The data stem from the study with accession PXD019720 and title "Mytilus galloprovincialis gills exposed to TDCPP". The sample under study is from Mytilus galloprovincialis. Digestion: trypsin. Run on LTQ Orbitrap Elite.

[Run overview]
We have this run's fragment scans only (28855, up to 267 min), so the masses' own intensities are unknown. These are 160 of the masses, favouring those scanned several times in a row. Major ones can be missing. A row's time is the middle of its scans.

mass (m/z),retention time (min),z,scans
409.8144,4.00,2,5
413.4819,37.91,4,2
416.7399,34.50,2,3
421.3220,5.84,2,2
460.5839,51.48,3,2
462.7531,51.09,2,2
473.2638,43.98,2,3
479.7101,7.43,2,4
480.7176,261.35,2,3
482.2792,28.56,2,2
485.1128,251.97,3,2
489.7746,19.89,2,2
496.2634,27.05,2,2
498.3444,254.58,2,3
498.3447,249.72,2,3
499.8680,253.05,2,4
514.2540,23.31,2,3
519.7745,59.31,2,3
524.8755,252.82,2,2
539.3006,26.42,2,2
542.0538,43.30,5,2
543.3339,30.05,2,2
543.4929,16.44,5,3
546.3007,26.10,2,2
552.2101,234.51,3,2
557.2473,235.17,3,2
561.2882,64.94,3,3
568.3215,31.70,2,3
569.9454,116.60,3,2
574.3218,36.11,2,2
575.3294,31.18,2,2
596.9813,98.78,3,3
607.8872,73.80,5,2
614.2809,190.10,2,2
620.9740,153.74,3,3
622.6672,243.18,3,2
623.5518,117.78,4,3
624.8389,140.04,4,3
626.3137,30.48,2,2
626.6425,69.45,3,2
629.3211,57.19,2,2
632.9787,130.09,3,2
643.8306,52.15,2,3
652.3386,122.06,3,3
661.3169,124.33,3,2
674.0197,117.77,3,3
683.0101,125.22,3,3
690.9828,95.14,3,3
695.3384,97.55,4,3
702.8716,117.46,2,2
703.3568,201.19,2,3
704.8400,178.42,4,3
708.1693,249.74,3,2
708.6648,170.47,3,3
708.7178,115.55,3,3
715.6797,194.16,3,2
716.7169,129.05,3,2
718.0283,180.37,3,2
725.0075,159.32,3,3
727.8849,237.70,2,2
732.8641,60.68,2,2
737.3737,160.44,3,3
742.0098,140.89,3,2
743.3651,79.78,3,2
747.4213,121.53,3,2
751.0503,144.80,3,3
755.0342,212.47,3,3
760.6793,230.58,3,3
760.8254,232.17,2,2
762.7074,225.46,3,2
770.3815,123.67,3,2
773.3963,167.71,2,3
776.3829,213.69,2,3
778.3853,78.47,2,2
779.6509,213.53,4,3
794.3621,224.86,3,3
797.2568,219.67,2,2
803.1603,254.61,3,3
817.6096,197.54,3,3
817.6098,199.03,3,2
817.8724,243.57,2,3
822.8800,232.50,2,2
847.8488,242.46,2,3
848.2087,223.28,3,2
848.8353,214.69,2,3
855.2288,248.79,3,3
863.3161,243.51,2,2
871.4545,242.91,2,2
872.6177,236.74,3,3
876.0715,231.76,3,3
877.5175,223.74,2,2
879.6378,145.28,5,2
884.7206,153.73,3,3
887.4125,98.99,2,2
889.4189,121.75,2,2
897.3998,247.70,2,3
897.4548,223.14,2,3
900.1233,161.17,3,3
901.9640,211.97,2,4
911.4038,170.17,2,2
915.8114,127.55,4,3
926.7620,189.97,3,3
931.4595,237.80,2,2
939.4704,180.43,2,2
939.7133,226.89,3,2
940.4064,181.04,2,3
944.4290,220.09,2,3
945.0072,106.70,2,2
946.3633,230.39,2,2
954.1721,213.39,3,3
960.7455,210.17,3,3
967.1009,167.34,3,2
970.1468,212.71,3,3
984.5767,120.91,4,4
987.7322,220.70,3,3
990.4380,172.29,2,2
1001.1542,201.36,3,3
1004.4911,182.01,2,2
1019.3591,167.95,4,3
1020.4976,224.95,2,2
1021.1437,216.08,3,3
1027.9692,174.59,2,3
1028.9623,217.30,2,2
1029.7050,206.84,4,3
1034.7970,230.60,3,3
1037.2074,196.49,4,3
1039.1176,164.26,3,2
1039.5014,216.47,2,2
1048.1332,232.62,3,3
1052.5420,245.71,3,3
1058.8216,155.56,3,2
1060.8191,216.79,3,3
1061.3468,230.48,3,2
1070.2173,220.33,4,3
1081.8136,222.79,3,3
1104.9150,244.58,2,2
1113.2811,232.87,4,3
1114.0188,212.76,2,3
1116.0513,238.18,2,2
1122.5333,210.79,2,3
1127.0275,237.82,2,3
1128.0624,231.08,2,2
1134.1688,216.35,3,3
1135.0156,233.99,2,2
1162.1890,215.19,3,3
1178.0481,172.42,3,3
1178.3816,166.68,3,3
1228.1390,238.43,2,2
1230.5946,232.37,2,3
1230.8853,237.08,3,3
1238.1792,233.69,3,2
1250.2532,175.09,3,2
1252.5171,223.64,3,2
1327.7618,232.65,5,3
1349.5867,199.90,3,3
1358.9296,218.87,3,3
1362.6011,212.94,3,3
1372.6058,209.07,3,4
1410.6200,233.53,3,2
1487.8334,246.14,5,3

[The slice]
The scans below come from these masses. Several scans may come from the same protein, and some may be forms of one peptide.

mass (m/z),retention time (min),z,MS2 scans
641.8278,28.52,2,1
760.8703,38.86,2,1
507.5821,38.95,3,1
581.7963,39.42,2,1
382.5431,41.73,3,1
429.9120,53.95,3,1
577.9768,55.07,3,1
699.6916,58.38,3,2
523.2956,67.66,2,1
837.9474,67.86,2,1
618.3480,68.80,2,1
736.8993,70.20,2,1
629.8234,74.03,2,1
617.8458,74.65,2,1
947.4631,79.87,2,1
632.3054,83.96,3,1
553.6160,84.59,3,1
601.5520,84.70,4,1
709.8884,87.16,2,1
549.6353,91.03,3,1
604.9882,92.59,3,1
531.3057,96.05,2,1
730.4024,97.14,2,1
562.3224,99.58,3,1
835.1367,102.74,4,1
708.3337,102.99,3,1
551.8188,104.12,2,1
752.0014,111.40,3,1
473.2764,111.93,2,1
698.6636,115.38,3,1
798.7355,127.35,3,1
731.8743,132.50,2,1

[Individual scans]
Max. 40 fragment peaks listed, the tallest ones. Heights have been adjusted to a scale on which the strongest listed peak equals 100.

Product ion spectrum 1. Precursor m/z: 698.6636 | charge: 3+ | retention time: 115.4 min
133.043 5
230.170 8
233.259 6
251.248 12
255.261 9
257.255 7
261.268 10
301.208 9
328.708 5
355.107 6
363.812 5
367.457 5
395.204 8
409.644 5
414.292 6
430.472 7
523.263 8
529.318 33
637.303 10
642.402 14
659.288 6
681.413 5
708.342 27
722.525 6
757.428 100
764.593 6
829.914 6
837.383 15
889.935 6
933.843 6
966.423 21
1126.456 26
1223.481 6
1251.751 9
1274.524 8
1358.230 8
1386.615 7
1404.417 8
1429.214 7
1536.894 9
Labelled peaks:
- b5, 757.428
- b3, 529.318
- y6, 708.342
- y9, 1126.456
- y8, 966.423
- y7, 837.383
- b4, 642.402
- y5, 637.303
- b1, 301.208
- y3, 395.204
- y4, 523.263
- tag ion, 230.170
- b2, 414.292
- y10-NH3, 1223.481
- C(cam) immonium, 133.043
Proposed peptide: [TMT6plex]-ALDLDPNC[Carbamidomethyl]EEANQGYR
Estimated probability: 99%
Could also be: none found
Source protein: Stress-induced-phosphoprotein 1 (MGAL_10B006565, A0A8B6HJH3)

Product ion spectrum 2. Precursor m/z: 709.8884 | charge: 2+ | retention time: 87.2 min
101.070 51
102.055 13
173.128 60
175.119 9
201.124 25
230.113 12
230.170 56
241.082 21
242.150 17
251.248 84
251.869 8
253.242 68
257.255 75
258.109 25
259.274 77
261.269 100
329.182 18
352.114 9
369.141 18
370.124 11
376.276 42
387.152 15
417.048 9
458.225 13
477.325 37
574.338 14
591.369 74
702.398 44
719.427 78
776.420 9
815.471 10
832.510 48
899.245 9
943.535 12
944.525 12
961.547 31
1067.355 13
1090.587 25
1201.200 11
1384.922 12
Labelled peaks:
- y4, 719.427
- y3, 591.369
- a2, 173.128
- tag ion, 230.170
- Q immonium, 101.070
- y5, 832.510
- y4-NH3, 702.398
- y1, 376.276
- y2, 477.325
- y6, 961.547
- b2, 201.124
- internal QE, 258.109
- y7, 1090.587
- b3, 329.182
- internal QEE-H2O, 369.141
- internal LQ, 242.150
- internal QEE, 387.152
- y3-NH3, 574.338
- b4, 458.225
- E immonium, 102.055
- y6-NH3, 944.525
- y6-H2O, 943.535
- internal QE-CO, 230.113
Proposed peptide: SLQEELQNTK[TMT6plex]
Estimated probability: 99%
Could also be: none found
Source protein: Radixin (MGAL_10B004859, A0A8B6D723)

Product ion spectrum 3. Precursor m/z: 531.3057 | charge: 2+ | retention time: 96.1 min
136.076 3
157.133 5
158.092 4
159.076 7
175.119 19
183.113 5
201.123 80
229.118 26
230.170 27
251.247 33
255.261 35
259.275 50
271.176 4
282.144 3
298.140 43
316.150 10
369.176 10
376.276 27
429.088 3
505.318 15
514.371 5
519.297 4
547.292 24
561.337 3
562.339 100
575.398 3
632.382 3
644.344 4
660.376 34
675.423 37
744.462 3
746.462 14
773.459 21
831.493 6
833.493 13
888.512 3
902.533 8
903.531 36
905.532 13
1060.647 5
Labelled peaks:
- y3, 562.339
- a2, 201.123
- b3-H2O, 298.140
- y4, 675.423
- tag ion, 230.170
- y1, 376.276
- b2, 229.118
- y2, 505.318
- y5, 746.462
- y6, 833.493
- b4-H2O, 369.176
- b3, 316.150
- internal SA, 159.076
Proposed peptide: DLSALGEK[TMT6plex]
Estimated probability: 99%
Could also be: none found
Source protein: Spectrin alpha (MGAL_10B045158, A0A8B6D980)

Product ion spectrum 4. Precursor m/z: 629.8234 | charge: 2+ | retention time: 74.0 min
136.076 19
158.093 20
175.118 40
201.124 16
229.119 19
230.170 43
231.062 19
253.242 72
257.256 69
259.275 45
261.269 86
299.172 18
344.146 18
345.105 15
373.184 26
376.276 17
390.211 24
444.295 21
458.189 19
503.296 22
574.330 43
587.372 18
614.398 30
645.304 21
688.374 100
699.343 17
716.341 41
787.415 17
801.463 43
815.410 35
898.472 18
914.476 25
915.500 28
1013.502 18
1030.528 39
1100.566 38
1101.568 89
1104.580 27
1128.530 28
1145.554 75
Labelled peaks:
- y6, 688.374
- y10, 1145.554
- y7, 801.463
- y5, 574.330
- y1, 175.118
- y9, 1030.528
- y10-NH3, 1128.530
- y8, 915.500
- y3-NH3, 373.184
- y3, 390.211
- y4, 503.296
- y1-NH3, 158.093
- internal DD, 231.062
- b2, 229.119
- b4, 458.189
- b3, 344.146
- y8-NH3, 898.472
- internal LNA, 299.172
- y9-NH3, 1013.502
- a2, 201.124
- internal DDN, 345.105
Proposed peptide: IDDNLNAIQSR
Estimated probability: 99%
Could also be: none found
Source protein: adenylate kinase (MGAL_10B065799, A0A8B6BEU5)

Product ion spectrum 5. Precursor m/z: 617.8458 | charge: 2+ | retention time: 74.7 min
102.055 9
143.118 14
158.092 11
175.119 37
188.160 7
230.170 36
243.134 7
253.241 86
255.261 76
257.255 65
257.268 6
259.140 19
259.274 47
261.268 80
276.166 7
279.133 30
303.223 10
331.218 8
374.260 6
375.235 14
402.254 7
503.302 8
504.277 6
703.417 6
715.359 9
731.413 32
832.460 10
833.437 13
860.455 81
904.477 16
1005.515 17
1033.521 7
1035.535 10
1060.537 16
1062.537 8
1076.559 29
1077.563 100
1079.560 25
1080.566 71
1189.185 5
Labelled peaks:
- b6, 860.455
- y1, 175.119
- tag ion, 230.170
- b5, 731.413
- y2-NH3, 259.140
- y8, 904.477
- y3, 375.235
- y7, 833.437
- y1-NH3, 158.092
- a6, 832.460
- a1, 303.223
- E immonium, 102.055
- y6-NH3, 715.359
- b1, 331.218
- b3, 503.302
- b2, 402.254
- y2, 276.166
- a5, 703.417
- a2, 374.260
- y4, 504.277
Proposed peptide: [TMT6plex]-TATDLEVTR
Estimated probability: 99%
Could also be: none found
Source protein: Coiled-coil domain-containing protein 39 (MGAL_10B087466, A0A8B6DXB5)

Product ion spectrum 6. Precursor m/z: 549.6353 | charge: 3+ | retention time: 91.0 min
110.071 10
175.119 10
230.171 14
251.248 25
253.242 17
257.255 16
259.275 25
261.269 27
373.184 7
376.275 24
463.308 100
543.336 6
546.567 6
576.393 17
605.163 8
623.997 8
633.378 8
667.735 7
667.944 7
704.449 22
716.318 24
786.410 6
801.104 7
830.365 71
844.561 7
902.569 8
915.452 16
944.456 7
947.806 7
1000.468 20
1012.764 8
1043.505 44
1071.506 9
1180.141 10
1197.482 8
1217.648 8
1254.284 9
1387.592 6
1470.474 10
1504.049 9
Labelled peaks:
- y2, 463.308
- b7, 830.365
- a10, 1043.505
- y1, 376.275
- b6, 716.318
- y5, 704.449
- b9, 1000.468
- y3, 576.393
- tag ion, 230.171
- b10, 1071.506
- b3, 373.184
Proposed peptide: TDRIDDNLGAISK[TMT6plex]
Estimated probability: 99%
Could also be: none found
Source protein: adenylate kinase (MGAL_10B065799, A0A8B6BEU5)

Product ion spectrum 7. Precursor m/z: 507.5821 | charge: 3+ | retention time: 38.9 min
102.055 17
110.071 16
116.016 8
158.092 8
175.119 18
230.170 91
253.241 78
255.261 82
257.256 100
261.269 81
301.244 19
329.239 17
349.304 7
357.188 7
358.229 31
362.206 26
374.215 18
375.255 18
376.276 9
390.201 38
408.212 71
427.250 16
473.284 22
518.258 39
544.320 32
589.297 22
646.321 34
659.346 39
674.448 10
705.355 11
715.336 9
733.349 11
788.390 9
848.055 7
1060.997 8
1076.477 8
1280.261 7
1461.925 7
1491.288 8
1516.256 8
Labelled peaks:
- tag ion, 230.170
- b2, 518.258
- y6, 659.346
- b4, 646.321
- y5, 544.320
- b1, 358.229
- b3, 589.297
- y4, 473.284
- y3, 374.215
- y1, 175.119
- E immonium, 102.055
- a5, 705.355
- b5, 733.349
- y7, 788.390
- b5-H2O, 715.336
- y1-NH3, 158.092
- y3-NH3, 357.188
Proposed peptide: [TMT6plex]-QC[Carbamidomethyl]AGSEDAVQAR
Estimated probability: 99%
Could also be: none found
Source protein: Spectrin alpha (MGAL_10B045158, A0A8B6D980)

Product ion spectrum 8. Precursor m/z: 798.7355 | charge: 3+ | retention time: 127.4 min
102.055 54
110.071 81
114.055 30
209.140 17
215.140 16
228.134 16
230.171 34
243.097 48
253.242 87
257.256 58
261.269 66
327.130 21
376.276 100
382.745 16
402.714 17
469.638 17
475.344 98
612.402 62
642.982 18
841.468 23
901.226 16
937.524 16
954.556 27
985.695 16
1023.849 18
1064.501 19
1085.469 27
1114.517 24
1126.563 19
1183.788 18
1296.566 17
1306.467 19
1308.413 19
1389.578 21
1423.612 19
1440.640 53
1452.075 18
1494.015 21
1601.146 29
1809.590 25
Labelled peaks:
- y1, 376.276
- y2, 475.344
- H immonium, 110.071
- y3, 612.402
- E immonium, 102.055
- b12, 1440.640
- b2, 243.097
- tag ion, 230.171
- b1, 114.055
- y6, 954.556
- b9, 1114.517
- y5, 841.468
- internal DPN, 327.130
- b12-NH3, 1423.612
- y6-NH3, 937.524
- internal LN, 228.134
Proposed peptide: [Acetyl]-AELNMELRDPNDLNDHVK[TMT6plex]
Estimated probability: 90%
Could also be: none found
Source protein: Caveolin (MGAL_10B026685, A0A8B6G7K2)

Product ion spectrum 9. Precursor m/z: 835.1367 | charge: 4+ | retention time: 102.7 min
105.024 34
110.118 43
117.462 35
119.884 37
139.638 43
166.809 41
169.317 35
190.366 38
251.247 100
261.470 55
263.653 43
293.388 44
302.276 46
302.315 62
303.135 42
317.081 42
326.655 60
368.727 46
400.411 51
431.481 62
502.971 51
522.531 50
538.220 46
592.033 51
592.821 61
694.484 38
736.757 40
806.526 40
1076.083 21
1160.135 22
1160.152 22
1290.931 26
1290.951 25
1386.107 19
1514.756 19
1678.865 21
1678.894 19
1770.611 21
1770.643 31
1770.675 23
Labelled peaks: no ion series assigned
Proposed peptide: no reliable match

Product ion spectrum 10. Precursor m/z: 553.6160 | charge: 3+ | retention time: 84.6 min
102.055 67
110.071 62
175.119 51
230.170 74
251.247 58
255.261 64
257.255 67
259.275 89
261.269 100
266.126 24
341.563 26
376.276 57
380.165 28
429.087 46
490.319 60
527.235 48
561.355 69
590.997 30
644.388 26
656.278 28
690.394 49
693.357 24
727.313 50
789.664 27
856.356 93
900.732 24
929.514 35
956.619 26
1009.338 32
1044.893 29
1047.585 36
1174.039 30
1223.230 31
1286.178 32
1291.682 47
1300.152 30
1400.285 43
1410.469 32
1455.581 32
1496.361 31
Labelled peaks:
- b7, 856.356
- tag ion, 230.170
- y3, 561.355
- E immonium, 102.055
- H immonium, 110.071
- y2, 490.319
- y1, 376.276
- b6, 727.313
- y4, 690.394
- b4, 527.235
- b3, 380.165
- b5, 656.278
- b2, 266.126
Proposed peptide: HQNFEAELEANK[TMT6plex]
Estimated probability: 99%
Could also be: none found
Source protein: Spectrin alpha (MGAL_10B045158, A0A8B6D980)

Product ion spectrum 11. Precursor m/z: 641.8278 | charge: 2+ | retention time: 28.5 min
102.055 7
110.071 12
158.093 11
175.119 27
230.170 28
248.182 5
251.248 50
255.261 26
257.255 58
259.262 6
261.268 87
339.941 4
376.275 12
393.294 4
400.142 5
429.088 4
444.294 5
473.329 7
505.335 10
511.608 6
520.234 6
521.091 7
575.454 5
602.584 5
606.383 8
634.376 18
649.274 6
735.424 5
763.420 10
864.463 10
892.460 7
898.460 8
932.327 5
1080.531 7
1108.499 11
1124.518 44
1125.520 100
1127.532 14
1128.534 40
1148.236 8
Labelled peaks:
- tag ion, 230.170
- y1, 175.119
- b3, 634.376
- y1-NH3, 158.093
- b4, 763.420
- a5, 864.463
- b2, 505.335
- a3, 606.383
- E immonium, 102.055
- b5, 892.460
- y5, 649.274
- y4, 520.234
- a4, 735.424
Proposed peptide: K[TMT6plex]FEEESER
Estimated probability: 70%
Could also be: [TMT6plex]-KFEEESER (confidence 5%)
Same sequence; the site is what is uncertain.
Source protein: a variant or close relative of Radixin (MGAL_10B004859, A0A8B6D723), if the peptide is right

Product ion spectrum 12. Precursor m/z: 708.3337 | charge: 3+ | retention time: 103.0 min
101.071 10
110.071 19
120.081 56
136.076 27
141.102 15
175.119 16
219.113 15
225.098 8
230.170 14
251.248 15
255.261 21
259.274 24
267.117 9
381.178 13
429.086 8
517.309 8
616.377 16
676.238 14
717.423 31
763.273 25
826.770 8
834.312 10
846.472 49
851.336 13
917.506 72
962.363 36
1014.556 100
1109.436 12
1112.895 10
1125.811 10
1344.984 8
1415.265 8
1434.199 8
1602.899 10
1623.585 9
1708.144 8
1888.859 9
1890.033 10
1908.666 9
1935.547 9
Labelled peaks:
- y9, 1014.556
- y8, 917.506
- F immonium, 120.081
- y7, 846.472
- b8, 962.363
- y6, 717.423
- Y immonium, 136.076
- b6, 763.273
- H immonium, 110.071
- y5, 616.377
- y1, 175.119
- b5, 676.238
- b9, 1109.436
- b7, 834.312
- Q immonium, 101.071
- a2, 267.117
- internal HS, 225.098
- y4, 517.309
Proposed peptide: YMEDHSAQFPAETVQTLR
Estimated probability: 99%
Could also be: none found
Source protein: EF-hand domain-containing protein 1 (MGAL_10B034900, A0A8B6DR40)

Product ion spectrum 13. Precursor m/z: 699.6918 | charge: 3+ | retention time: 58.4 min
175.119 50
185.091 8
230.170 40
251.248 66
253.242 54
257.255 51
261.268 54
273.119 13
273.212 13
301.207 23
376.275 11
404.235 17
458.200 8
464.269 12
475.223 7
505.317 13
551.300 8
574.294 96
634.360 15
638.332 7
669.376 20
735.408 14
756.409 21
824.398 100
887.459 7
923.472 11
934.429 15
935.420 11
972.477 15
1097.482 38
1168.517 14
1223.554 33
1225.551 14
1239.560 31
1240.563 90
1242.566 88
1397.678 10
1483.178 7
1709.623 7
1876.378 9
Labelled peaks:
- tag ion, 230.170
- b6, 756.409
- b5, 669.376
- b2, 404.235
- y3, 634.360
- b8, 972.477
- y4, 735.408
- y2, 505.317
- y1, 376.275
Proposed peptide: [TMT6plex]-SSPPASSETTSTTEEK[TMT6plex]
Estimated probability: 90%
Could also be: none found
Source protein: LEM domain-containing protein (MGAL_10B036253, A0A8B6C2F3)

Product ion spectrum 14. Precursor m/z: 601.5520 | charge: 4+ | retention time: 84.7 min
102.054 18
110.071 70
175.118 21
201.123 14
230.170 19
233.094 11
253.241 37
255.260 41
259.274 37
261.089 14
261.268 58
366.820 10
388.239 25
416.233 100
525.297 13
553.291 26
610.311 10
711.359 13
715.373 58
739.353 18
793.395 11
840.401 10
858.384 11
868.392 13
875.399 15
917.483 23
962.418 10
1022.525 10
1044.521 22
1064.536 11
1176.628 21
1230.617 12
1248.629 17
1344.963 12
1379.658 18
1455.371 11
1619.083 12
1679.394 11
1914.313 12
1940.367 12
Labelled peaks:
- b2, 416.233
- H immonium, 110.071
- b3, 553.291
- a2, 388.239
- y6-NH3, 917.483
- y1, 175.118
- y8, 1176.628
- tag ion, 230.170
- E immonium, 102.054
- b5, 739.353
- a3, 525.297
- a5, 711.359
- b6, 868.392
- b4, 610.311
- a6, 840.401
Proposed peptide: [TMT6plex]-GEHGEEMEVELEESGK[TMT6plex]R
Estimated probability: 90%
Could also be: none found
Source protein: Myosin heavy chain (MGAL_10B091605, A0A8B6F4D6)

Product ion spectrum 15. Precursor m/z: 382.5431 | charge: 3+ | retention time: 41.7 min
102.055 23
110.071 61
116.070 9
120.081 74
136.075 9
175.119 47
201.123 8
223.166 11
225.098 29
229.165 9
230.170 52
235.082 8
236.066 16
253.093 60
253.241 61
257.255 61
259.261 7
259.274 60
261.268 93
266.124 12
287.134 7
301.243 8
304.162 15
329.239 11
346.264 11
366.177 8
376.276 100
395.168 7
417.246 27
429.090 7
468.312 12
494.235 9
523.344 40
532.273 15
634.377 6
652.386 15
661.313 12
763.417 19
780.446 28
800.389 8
Labelled peaks:
- y1, 376.276
- F immonium, 120.081
- H immonium, 110.071
- tag ion, 230.170
- y2, 523.344
- y4, 780.446
- E immonium, 102.055
- y4-NH3, 763.417
- y3, 652.386
- b4, 494.235
- a2, 201.123
- b3, 366.177
- internal HQE, 395.168
- y3-H2O, 634.377
Proposed peptide: LDHQEFK[TMT6plex]
Estimated probability: 98%
Could also be: none found
Source protein: Spectrin alpha (MGAL_10B045158, A0A8B6D980)

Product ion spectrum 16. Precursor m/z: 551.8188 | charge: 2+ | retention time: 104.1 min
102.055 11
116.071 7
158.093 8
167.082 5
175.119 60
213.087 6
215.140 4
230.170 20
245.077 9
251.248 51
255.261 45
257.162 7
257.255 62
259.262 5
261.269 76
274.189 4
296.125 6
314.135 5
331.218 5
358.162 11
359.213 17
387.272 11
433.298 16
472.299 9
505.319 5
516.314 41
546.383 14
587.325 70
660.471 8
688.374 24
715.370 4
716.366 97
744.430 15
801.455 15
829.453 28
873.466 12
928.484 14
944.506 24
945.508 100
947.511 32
Labelled peaks:
- b4, 716.366
- b3, 587.325
- y1, 175.119
- y4, 516.314
- b5, 829.453
- a4, 688.374
- tag ion, 230.170
- b1, 359.213
- y6, 744.430
- a5, 801.455
- internal IDE, 358.162
- y3, 387.272
- E immonium, 102.055
- b2, 472.299
- y1-NH3, 158.093
- y2-NH3, 257.162
- a1, 331.218
- y2, 274.189
Proposed peptide: [TMT6plex]-EIDELVR
Estimated probability: 99%
Could also be: none found
Source protein: Ribosome maturation protein SDO1 (MGAL_10B086083, A0A8B6EAR1)

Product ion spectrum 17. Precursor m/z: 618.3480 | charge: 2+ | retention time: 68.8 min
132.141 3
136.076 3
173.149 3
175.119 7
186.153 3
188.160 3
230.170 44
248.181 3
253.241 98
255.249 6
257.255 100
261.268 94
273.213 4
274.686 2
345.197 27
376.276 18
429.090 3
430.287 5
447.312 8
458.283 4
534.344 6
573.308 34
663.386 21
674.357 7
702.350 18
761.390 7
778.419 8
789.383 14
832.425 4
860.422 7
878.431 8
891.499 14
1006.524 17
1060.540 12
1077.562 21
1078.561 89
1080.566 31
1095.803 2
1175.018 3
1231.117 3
Labelled peaks:
- tag ion, 230.170
- b3, 573.308
- b1, 345.197
- y4, 663.386
- b4, 702.350
- y1, 376.276
- b5, 789.383
- y6, 891.499
- y2, 447.312
- y5, 778.419
- y5-NH3, 761.390
- a4, 674.357
- b6, 860.422
- y3, 534.344
- a2, 430.287
- b2, 458.283
- a6, 832.425
Proposed peptide: [TMT6plex]-DLDESAK[TMT6plex]
Estimated probability: 99%
Could also be: none found
Source protein: Spectrin alpha (MGAL_10B045158, A0A8B6D980)

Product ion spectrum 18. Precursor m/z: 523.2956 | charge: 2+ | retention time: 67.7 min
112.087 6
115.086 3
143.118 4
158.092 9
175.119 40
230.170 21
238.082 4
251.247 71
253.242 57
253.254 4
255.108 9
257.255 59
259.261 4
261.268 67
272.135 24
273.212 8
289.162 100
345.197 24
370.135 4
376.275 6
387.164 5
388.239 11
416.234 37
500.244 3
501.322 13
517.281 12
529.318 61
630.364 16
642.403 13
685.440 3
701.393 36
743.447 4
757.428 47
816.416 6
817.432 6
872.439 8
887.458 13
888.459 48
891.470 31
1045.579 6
Labelled peaks:
- y2, 289.162
- b3, 529.318
- b5, 757.428
- y1, 175.119
- b2, 416.234
- y6, 701.393
- y2-NH3, 272.135
- b1, 345.197
- tag ion, 230.170
- a3, 501.322
- b4, 642.403
- a2, 388.239
- y1-NH3, 158.092
- precursor, 1045.579
- R-NH3 immonium, 112.087
- y3-NH3, 387.164
- y4-NH3, 500.244
Proposed peptide: [TMT6plex]-DALIDNR
Estimated probability: 99%
Could also be: none found
Source protein: Spectrin alpha (MGAL_10B045158, A0A8B6D980)

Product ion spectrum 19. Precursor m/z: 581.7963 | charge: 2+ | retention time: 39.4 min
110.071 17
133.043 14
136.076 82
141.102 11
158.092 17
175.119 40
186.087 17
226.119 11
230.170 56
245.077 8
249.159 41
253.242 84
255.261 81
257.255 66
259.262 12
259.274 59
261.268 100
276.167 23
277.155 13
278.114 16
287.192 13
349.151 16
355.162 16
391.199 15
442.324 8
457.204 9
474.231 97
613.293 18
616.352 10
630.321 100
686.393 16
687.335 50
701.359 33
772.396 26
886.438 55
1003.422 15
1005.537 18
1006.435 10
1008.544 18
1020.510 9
Labelled peaks:
- b6, 630.321
- Y immonium, 136.076
- y9, 886.438
- a2, 249.159
- y1, 175.119
- y7, 701.359
- y8, 772.396
- y2, 276.167
- b6-NH3, 613.293
- y1-NH3, 158.092
- internal PGAE, 355.162
- internal YNA, 349.151
- b3, 391.199
- b2, 277.155
- internal APG, 226.119
Proposed peptide: LYNAAPGAETR
Estimated probability: 99%
Could also be: none found
Source protein: Pumilio RNA-binding family (MGAL_10B090163, A0A8B6G0P4)

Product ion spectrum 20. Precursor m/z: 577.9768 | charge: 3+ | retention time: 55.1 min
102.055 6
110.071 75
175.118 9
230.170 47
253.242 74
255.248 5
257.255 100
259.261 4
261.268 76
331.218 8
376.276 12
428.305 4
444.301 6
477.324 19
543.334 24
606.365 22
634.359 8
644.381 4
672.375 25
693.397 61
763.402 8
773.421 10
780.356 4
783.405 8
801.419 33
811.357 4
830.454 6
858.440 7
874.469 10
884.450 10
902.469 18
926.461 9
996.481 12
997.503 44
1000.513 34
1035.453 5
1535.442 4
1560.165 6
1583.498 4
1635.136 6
Labelled peaks:
- H immonium, 110.071
- y4, 693.397
- tag ion, 230.170
- b5, 801.419
- b4, 672.375
- b3, 543.334
- y3, 606.365
- y2, 477.324
- b6, 902.469
- y1, 376.276
- a6, 874.469
- b6-H2O, 884.450
- a5, 773.421
- b5-H2O, 783.405
- E immonium, 102.055
- y5, 830.454
- a4, 644.381
- b2, 428.305
Proposed peptide: [TMT6plex]-VVDEETHSETK[TMT6plex]
Estimated probability: 99%
Could also be: none found
Source protein: Receptor-interacting serine/threonine-protein kinase 1 (MGAL_10B040088, A0A8B6D6Q9)

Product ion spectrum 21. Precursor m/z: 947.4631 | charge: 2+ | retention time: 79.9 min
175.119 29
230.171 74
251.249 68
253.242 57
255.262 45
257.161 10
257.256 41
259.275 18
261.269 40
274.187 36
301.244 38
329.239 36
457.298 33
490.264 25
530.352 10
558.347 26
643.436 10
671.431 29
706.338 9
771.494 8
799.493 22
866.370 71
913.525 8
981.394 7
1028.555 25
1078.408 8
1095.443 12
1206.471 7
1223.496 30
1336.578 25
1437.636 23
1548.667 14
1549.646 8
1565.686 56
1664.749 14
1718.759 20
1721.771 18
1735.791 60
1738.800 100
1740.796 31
Labelled peaks:
- tag ion, 230.171
- y7, 866.370
- y13, 1565.686
- a1, 301.244
- b1, 329.239
- y2, 274.187
- b2, 457.298
- y10, 1223.496
- y1, 175.119
- b4, 671.431
- b3, 558.347
- y4, 490.264
- y11, 1336.578
- b7, 1028.555
- y12, 1437.636
- b5, 799.493
- y13-NH3, 1548.667
- y9, 1095.443
- y2-NH3, 257.161
- a4, 643.436
- a3, 530.352
- y6, 706.338
- b6, 913.525
- y9-NH3, 1078.408
- a5, 771.494
- y10-NH3, 1206.471
- y8, 981.394
Proposed peptide: [TMT6plex]-VQTLQNDC[Carbamidomethyl]SESEVR
Estimated probability: 99%
Could also be: none found
Source protein: Rootletin (MGAL_10B000947, A0A8B6DRF6)

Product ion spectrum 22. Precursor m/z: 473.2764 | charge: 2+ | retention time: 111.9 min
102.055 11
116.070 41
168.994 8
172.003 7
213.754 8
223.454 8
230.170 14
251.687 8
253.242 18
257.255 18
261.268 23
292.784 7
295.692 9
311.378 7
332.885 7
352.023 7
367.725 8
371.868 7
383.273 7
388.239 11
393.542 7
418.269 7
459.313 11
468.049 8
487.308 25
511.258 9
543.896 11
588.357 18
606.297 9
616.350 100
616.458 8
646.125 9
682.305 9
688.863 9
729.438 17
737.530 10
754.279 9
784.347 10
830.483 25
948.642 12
Labelled peaks:
- b4, 616.350
- y1, 116.070
- b6, 830.483
- b3, 487.308
- a4, 588.357
- b5, 729.438
- tag ion, 230.170
- E immonium, 102.055
- a3, 459.313
- b2, 388.239
Proposed peptide: [TMT6plex]-ASVELTP
Estimated probability: 95%
Could also be: none found
Source protein: MD-2-related lipid-recognition domain-containing protein (MGAL_10B057999, A0A8B6HSA5)

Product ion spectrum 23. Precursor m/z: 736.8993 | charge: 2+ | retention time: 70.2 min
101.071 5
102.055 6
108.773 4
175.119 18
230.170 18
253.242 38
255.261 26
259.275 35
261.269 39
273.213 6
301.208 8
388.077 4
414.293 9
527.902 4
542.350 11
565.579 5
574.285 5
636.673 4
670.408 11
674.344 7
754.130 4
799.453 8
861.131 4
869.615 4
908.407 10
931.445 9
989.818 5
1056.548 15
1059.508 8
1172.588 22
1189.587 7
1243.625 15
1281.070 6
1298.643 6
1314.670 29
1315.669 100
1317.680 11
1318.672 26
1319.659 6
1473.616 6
Labelled peaks:
- y9, 1172.588
- y1, 175.119
- tag ion, 230.170
- b7, 1056.548
- b4, 670.408
- b3, 542.350
- y7, 931.445
- b2, 414.293
- b1, 301.208
- y8, 1059.508
- b5, 799.453
- y5, 674.344
- E immonium, 102.055
- a1, 273.213
- Q immonium, 101.071
Proposed peptide: [TMT6plex]-ALQQEQEIER
Estimated probability: 99%
Could also be: none found
Source protein: Transcriptional repressor p66 coiled-coil MBD2-interaction domain-containing protein (MGAL_10B093182, A0A8B6DHK7)

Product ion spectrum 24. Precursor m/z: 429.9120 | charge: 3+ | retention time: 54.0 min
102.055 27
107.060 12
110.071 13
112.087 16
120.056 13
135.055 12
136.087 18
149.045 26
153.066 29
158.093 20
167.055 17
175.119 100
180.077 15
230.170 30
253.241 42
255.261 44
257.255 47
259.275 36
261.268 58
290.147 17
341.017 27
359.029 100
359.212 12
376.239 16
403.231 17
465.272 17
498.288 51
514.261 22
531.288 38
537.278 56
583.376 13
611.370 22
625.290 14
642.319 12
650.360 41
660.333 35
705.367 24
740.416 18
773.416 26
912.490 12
Labelled peaks:
- y1, 175.119
- b2-NH3, 498.288
- y4, 531.288
- y5, 660.333
- tag ion, 230.170
- E immonium, 102.055
- y6, 773.416
- b3-NH3, 611.370
- y4-NH3, 514.261
- y1-NH3, 158.093
- b4-NH3, 740.416
- y3, 403.231
- y2, 290.147
- R-NH3 immonium, 112.087
- b1, 359.212
- y5-H2O, 642.319
- y7-NH3, 912.490
Proposed peptide: [TMT6plex]-ERLEQLDR
Estimated probability: 99%
Could also be: none found
Source protein: Spectrin alpha (MGAL_10B045158, A0A8B6D980)

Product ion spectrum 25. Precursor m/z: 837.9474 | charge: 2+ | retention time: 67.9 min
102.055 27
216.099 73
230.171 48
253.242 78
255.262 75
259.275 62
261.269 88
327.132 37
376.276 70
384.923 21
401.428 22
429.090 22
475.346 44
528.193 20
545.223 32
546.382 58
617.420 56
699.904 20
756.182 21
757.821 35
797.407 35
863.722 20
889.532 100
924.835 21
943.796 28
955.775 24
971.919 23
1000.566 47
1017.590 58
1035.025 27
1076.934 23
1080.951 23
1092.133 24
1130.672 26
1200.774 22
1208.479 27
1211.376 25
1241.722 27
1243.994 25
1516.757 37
Labelled peaks:
- y7, 889.532
- b2, 216.099
- y1, 376.276
- y3, 546.382
- y8, 1017.590
- y4, 617.420
- tag ion, 230.171
- y8-NH3, 1000.566
- y2, 475.346
- b3-H2O, 327.132
- b5, 545.223
- E immonium, 102.055
- y9, 1130.672
- b5-NH3, 528.193
Proposed peptide: NTEAEIQGSQAAVK[TMT6plex]
Estimated probability: 99%
Could also be: none found
Source protein: Coiled-coil domain-containing protein 39 (MGAL_10B087466, A0A8B6DXB5)

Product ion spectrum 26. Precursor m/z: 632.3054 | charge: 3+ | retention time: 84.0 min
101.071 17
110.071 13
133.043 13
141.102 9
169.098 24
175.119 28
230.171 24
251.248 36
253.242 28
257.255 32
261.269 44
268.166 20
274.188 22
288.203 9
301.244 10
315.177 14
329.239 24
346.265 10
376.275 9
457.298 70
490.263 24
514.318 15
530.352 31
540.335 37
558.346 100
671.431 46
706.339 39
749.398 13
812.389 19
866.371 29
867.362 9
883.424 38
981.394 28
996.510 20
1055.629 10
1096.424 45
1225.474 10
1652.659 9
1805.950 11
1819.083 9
Against scan 21, this peptide measures about 0.98 Da heavier. Shared peaks include that scan's b3, b4, y1, y2, y4, y6, y7 and y8. Shifted by that mass: that scan's y9 to 1096.424.
Labelled peaks:
- b3, 558.346
- b2, 457.298
- b4, 671.431
- y9, 1096.424
- y6, 706.339
- b3-H2O, 540.335
- a3, 530.352
- y7, 866.371
- y1, 175.119
- y8, 981.394
- tag ion, 230.171
- b1, 329.239
- y4, 490.263
- y2, 274.188
- Q immonium, 101.071
- C(cam) immonium, 133.043
- a1, 301.244
Proposed peptide: [TMT6plex]-VQTLQN[Deamidated]DC[Carbamidomethyl]SESEVR
Estimated probability: 90%
Could also be: none found
Source protein: Rootletin (MGAL_10B000947, A0A8B6DRF6)

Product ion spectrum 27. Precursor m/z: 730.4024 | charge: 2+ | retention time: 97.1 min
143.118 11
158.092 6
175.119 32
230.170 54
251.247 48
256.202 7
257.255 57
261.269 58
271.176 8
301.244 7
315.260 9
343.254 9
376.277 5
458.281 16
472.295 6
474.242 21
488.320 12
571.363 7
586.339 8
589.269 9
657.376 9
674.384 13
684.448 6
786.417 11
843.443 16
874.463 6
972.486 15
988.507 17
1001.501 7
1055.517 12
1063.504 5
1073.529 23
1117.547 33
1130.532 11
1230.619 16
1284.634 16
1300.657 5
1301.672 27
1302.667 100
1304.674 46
Labelled peaks:
- tag ion, 230.170
- y10, 1117.547
- y1, 175.119
- b8, 1073.529
- y9, 988.507
- b6, 843.443
- b7, 972.486
- y6, 674.384
- b8-H2O, 1055.517
- y4, 488.320
- b5, 786.417
- b1, 343.254
- b4, 657.376
- a1, 315.260
- b3, 586.339
- y2-NH3, 271.176
- y8, 874.463
- y1-NH3, 158.092
- b2, 472.295
Proposed peptide: [TMT6plex]-IENAEGETVLR
Estimated probability: 99%
Could also be: none found
Source protein: Phospholipid scramblase (MGAL_10B076445, A0A8B6E707)

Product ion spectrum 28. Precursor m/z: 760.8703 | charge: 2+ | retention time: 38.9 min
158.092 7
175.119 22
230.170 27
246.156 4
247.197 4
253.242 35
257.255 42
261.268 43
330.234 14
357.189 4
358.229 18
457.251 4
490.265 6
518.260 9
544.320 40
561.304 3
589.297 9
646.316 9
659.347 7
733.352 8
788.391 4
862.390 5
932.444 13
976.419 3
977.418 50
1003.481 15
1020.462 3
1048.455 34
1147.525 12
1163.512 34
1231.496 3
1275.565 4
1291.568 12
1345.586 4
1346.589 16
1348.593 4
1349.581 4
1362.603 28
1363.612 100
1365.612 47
Same neutral mass as scan 7, at another charge and at about the same time. The peaks in common include scan 7's b2, b3, b4, b5, y1, y5, y6 and y7.
Labelled peaks:
- b7, 977.418
- y5, 544.320
- b8, 1048.455
- y11, 1163.512
- tag ion, 230.170
- y1, 175.119
- b1, 358.229
- y10, 1003.481
- a1, 330.234
- y9, 932.444
- b9, 1147.525
- b3, 589.297
- b4, 646.316
- b2, 518.260
- b5, 733.352
- y6, 659.347
- y1-NH3, 158.092
- a2, 490.265
- b6, 862.390
- y2, 246.156
- y7, 788.391
- y3-NH3, 357.189
- a3, 561.304
- a8, 1020.462
Proposed peptide: [TMT6plex]-QC[Carbamidomethyl]AGSEDAVQAR
Estimated probability: 99%
Could also be: none found
Source protein: Spectrin alpha (MGAL_10B045158, A0A8B6D980)

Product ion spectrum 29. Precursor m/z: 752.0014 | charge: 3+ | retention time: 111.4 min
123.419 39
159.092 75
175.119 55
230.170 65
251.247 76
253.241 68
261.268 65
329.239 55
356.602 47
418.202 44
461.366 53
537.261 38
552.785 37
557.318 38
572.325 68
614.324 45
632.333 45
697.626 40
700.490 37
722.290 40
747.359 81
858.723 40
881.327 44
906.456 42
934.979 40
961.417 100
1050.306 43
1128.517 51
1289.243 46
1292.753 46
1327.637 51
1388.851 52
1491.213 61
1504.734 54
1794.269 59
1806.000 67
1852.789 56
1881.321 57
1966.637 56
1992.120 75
Labelled peaks:
- b6, 961.417
- y6, 747.359
- W immonium, 159.092
- b3, 572.325
- tag ion, 230.170
- b1, 329.239
- y1, 175.119
- y5-H2O, 614.324
- y5, 632.333
- y3, 418.202
Proposed peptide: [TMT6plex]-VQDC[Carbamidomethyl]NDTSGDWDTIQDR
Estimated probability: 90%
Could also be: none found
Source protein: Nesprin-1 (MGAL_10B088968, A0A8B6F2T3)

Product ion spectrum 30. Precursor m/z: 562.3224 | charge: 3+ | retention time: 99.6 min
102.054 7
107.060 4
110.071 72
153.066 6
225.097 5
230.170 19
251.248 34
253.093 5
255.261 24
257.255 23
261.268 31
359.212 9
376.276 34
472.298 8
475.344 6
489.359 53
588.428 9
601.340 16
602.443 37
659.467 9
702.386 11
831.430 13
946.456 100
Labelled peaks:
- b6, 946.456
- H immonium, 110.071
- y2, 489.359
- y3, 602.443
- y1, 376.276
- tag ion, 230.170
- b3, 601.340
- b5, 831.430
- b4, 702.386
- b1, 359.212
- b2, 472.298
- E immonium, 102.054
- internal DH-CO, 225.097
- internal DH, 253.093
Proposed peptide: [TMT6plex]-EIETEDHLLK[TMT6plex]
Estimated probability: 99%
Could also be: none found
Source protein: Coiled-coil domain-containing protein 39 (MGAL_10B087466, A0A8B6DXB5)

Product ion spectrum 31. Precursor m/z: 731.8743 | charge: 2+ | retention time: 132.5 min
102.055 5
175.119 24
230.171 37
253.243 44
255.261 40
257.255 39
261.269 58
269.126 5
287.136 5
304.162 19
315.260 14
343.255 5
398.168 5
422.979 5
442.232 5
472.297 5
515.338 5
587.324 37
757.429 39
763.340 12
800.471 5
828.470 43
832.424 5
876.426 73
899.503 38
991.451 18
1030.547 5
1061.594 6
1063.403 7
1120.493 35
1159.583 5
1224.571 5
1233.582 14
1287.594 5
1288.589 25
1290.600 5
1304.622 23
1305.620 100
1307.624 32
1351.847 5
Labelled peaks:
- y8, 876.426
- b6, 828.470
- b5, 757.429
- b7, 899.503
- tag ion, 230.171
- b3, 587.324
- y10, 1120.493
- y1, 175.119
- y2, 304.162
- y9, 991.451
- a1, 315.260
- y7, 763.340
- b2, 472.297
- b1, 343.255
- E immonium, 102.055
- y2-NH3, 287.136
- a6, 800.471
- b9, 1159.583
- b8, 1030.547
Proposed peptide: [TMT6plex]-IEDLGAAMEER
Estimated probability: 99%
Could also be: none found
Source protein: Spectrin alpha (MGAL_10B045158, A0A8B6D980)

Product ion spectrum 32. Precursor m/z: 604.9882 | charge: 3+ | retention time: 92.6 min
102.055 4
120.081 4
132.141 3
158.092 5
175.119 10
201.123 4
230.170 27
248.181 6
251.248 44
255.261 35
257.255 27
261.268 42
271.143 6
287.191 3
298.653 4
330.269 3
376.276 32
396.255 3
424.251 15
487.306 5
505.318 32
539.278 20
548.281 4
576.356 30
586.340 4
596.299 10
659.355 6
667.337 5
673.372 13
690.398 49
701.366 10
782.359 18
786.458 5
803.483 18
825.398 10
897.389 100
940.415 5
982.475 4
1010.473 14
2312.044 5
Labelled peaks:
- b7, 897.389
- y4, 690.398
- y1, 376.276
- y2, 505.318
- y3, 576.356
- tag ion, 230.170
- b3, 539.278
- b6, 782.359
- y5, 803.483
- b2, 424.251
- b8, 1010.473
- y4-NH3, 673.372
- b4, 596.299
- b5, 667.337
- y2-H2O, 487.306
- y5-NH3, 786.458
- E immonium, 102.055
- a8, 982.475
- b4 2+, 298.653
- a2, 396.255
- b1, 287.191
Proposed peptide: [TMT6plex]-GHDGADDLLNAEK[TMT6plex]
Estimated probability: 99%
Could also be: none found
Source protein: Uncharacterized protein (MGAL_10B001404, A0A8B6CXQ1)

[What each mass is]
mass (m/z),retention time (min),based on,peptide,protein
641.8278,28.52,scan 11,K[TMT6plex]FEEESER (uncertain),"a variant or close relative of Radixin (A0A8B6D723), if the peptide is right"
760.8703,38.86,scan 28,[TMT6plex]-QC[Carbamidomethyl]AGSEDAVQAR,Spectrin alpha (A0A8B6D980)
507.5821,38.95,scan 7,[TMT6plex]-QC[Carbamidomethyl]AGSEDAVQAR,Spectrin alpha (A0A8B6D980)
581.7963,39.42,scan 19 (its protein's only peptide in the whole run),LYNAAPGAETR,Pumilio RNA-binding family (A0A8B6G0P4) (rests on one peptide)
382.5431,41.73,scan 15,LDHQEFK[TMT6plex],Spectrin alpha (A0A8B6D980)
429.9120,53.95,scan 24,[TMT6plex]-ERLEQLDR,Spectrin alpha (A0A8B6D980)
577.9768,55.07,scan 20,[TMT6plex]-VVDEETHSETK[TMT6plex],Receptor-interacting serine/threonine-protein kinase 1 (A0A8B6D6Q9)
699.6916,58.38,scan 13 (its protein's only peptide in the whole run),[TMT6plex]-SSPPASSETTSTTEEK[TMT6plex],LEM domain-containing protein (A0A8B6C2F3) (rests on one peptide)
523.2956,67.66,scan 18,[TMT6plex]-DALIDNR,Spectrin alpha (A0A8B6D980)
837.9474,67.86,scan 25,NTEAEIQGSQAAVK[TMT6plex],Coiled-coil domain-containing protein 39 (A0A8B6DXB5)
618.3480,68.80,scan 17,[TMT6plex]-DLDESAK[TMT6plex],Spectrin alpha (A0A8B6D980)
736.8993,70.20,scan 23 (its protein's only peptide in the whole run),[TMT6plex]-ALQQEQEIER,Transcriptional repressor p66 coiled-coil MBD2-interaction domain-containing protein (A0A8B6DHK7) (rests on one peptide)
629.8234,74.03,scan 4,IDDNLNAIQSR,adenylate kinase (A0A8B6BEU5)
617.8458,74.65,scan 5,[TMT6plex]-TATDLEVTR,Coiled-coil domain-containing protein 39 (A0A8B6DXB5)
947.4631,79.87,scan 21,[TMT6plex]-VQTLQNDC[Carbamidomethyl]SESEVR,Rootletin (A0A8B6DRF6)
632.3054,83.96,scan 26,[TMT6plex]-VQTLQN[Deamidated]DC[Carbamidomethyl]SESEVR,Rootletin (A0A8B6DRF6)
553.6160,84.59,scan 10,HQNFEAELEANK[TMT6plex],Spectrin alpha (A0A8B6D980)
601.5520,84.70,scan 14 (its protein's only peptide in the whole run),[TMT6plex]-GEHGEEMEVELEESGK[TMT6plex]R,Myosin heavy chain (A0A8B6F4D6) (rests on one peptide)
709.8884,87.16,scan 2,SLQEELQNTK[TMT6plex],Radixin (A0A8B6D723)
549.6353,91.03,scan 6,TDRIDDNLGAISK[TMT6plex],adenylate kinase (A0A8B6BEU5)
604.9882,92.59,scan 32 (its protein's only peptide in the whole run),[TMT6plex]-GHDGADDLLNAEK[TMT6plex],Uncharacterized protein (A0A8B6CXQ1) (rests on one peptide)
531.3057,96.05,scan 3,DLSALGEK[TMT6plex],Spectrin alpha (A0A8B6D980)
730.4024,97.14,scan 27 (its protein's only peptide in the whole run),[TMT6plex]-IENAEGETVLR,Phospholipid scramblase (A0A8B6E707) (rests on one peptide)
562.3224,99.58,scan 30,[TMT6plex]-EIETEDHLLK[TMT6plex],Coiled-coil domain-containing protein 39 (A0A8B6DXB5)
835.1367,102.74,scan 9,unknown,-
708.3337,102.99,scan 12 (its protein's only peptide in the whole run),YMEDHSAQFPAETVQTLR,EF-hand domain-containing protein 1 (A0A8B6DR40) (rests on one peptide)
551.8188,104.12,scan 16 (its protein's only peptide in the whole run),[TMT6plex]-EIDELVR,Ribosome maturation protein SDO1 (A0A8B6EAR1) (rests on one peptide)
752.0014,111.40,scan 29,[TMT6plex]-VQDC[Carbamidomethyl]NDTSGDWDTIQDR,Nesprin-1 (A0A8B6F2T3)
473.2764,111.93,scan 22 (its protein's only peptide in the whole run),[TMT6plex]-ASVELTP,MD-2-related lipid-recognition domain-containing protein (A0A8B6HSA5) (rests on one peptide)
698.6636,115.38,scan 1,[TMT6plex]-ALDLDPNC[Carbamidomethyl]EEANQGYR,Stress-induced-phosphoprotein 1 (A0A8B6HJH3)
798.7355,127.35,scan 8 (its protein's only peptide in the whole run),[Acetyl]-AELNMELRDPNDLNDHVK[TMT6plex],Caveolin (A0A8B6G7K2) (rests on one peptide)
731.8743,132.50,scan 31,[TMT6plex]-IEDLGAAMEER,Spectrin alpha (A0A8B6D980)

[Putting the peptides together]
- Scans 3, 7, 10, 15, 17, 18, 24, 28 and 31: 8 peptides of Spectrin alpha (MGAL_10B045158, A0A8B6D980). These scans cover residues 617-628, 1228-1235, 1238-1244, 1483-1489, 1566-1577, 1788-1795, 2204-2214 and 2282-2288 of its 2411 residues.
- Scans 4 and 6: 2 peptides of adenylate kinase (MGAL_10B065799, A0A8B6BEU5). These scans cover residues 318-330 and 581-591 of its 1080 residues.
- Scans 5, 25 and 30: 3 peptides of Coiled-coil domain-containing protein 39 (MGAL_10B087466, A0A8B6DXB5). These scans cover residues 82-91, 324-332 and 421-434 of its 1282 residues.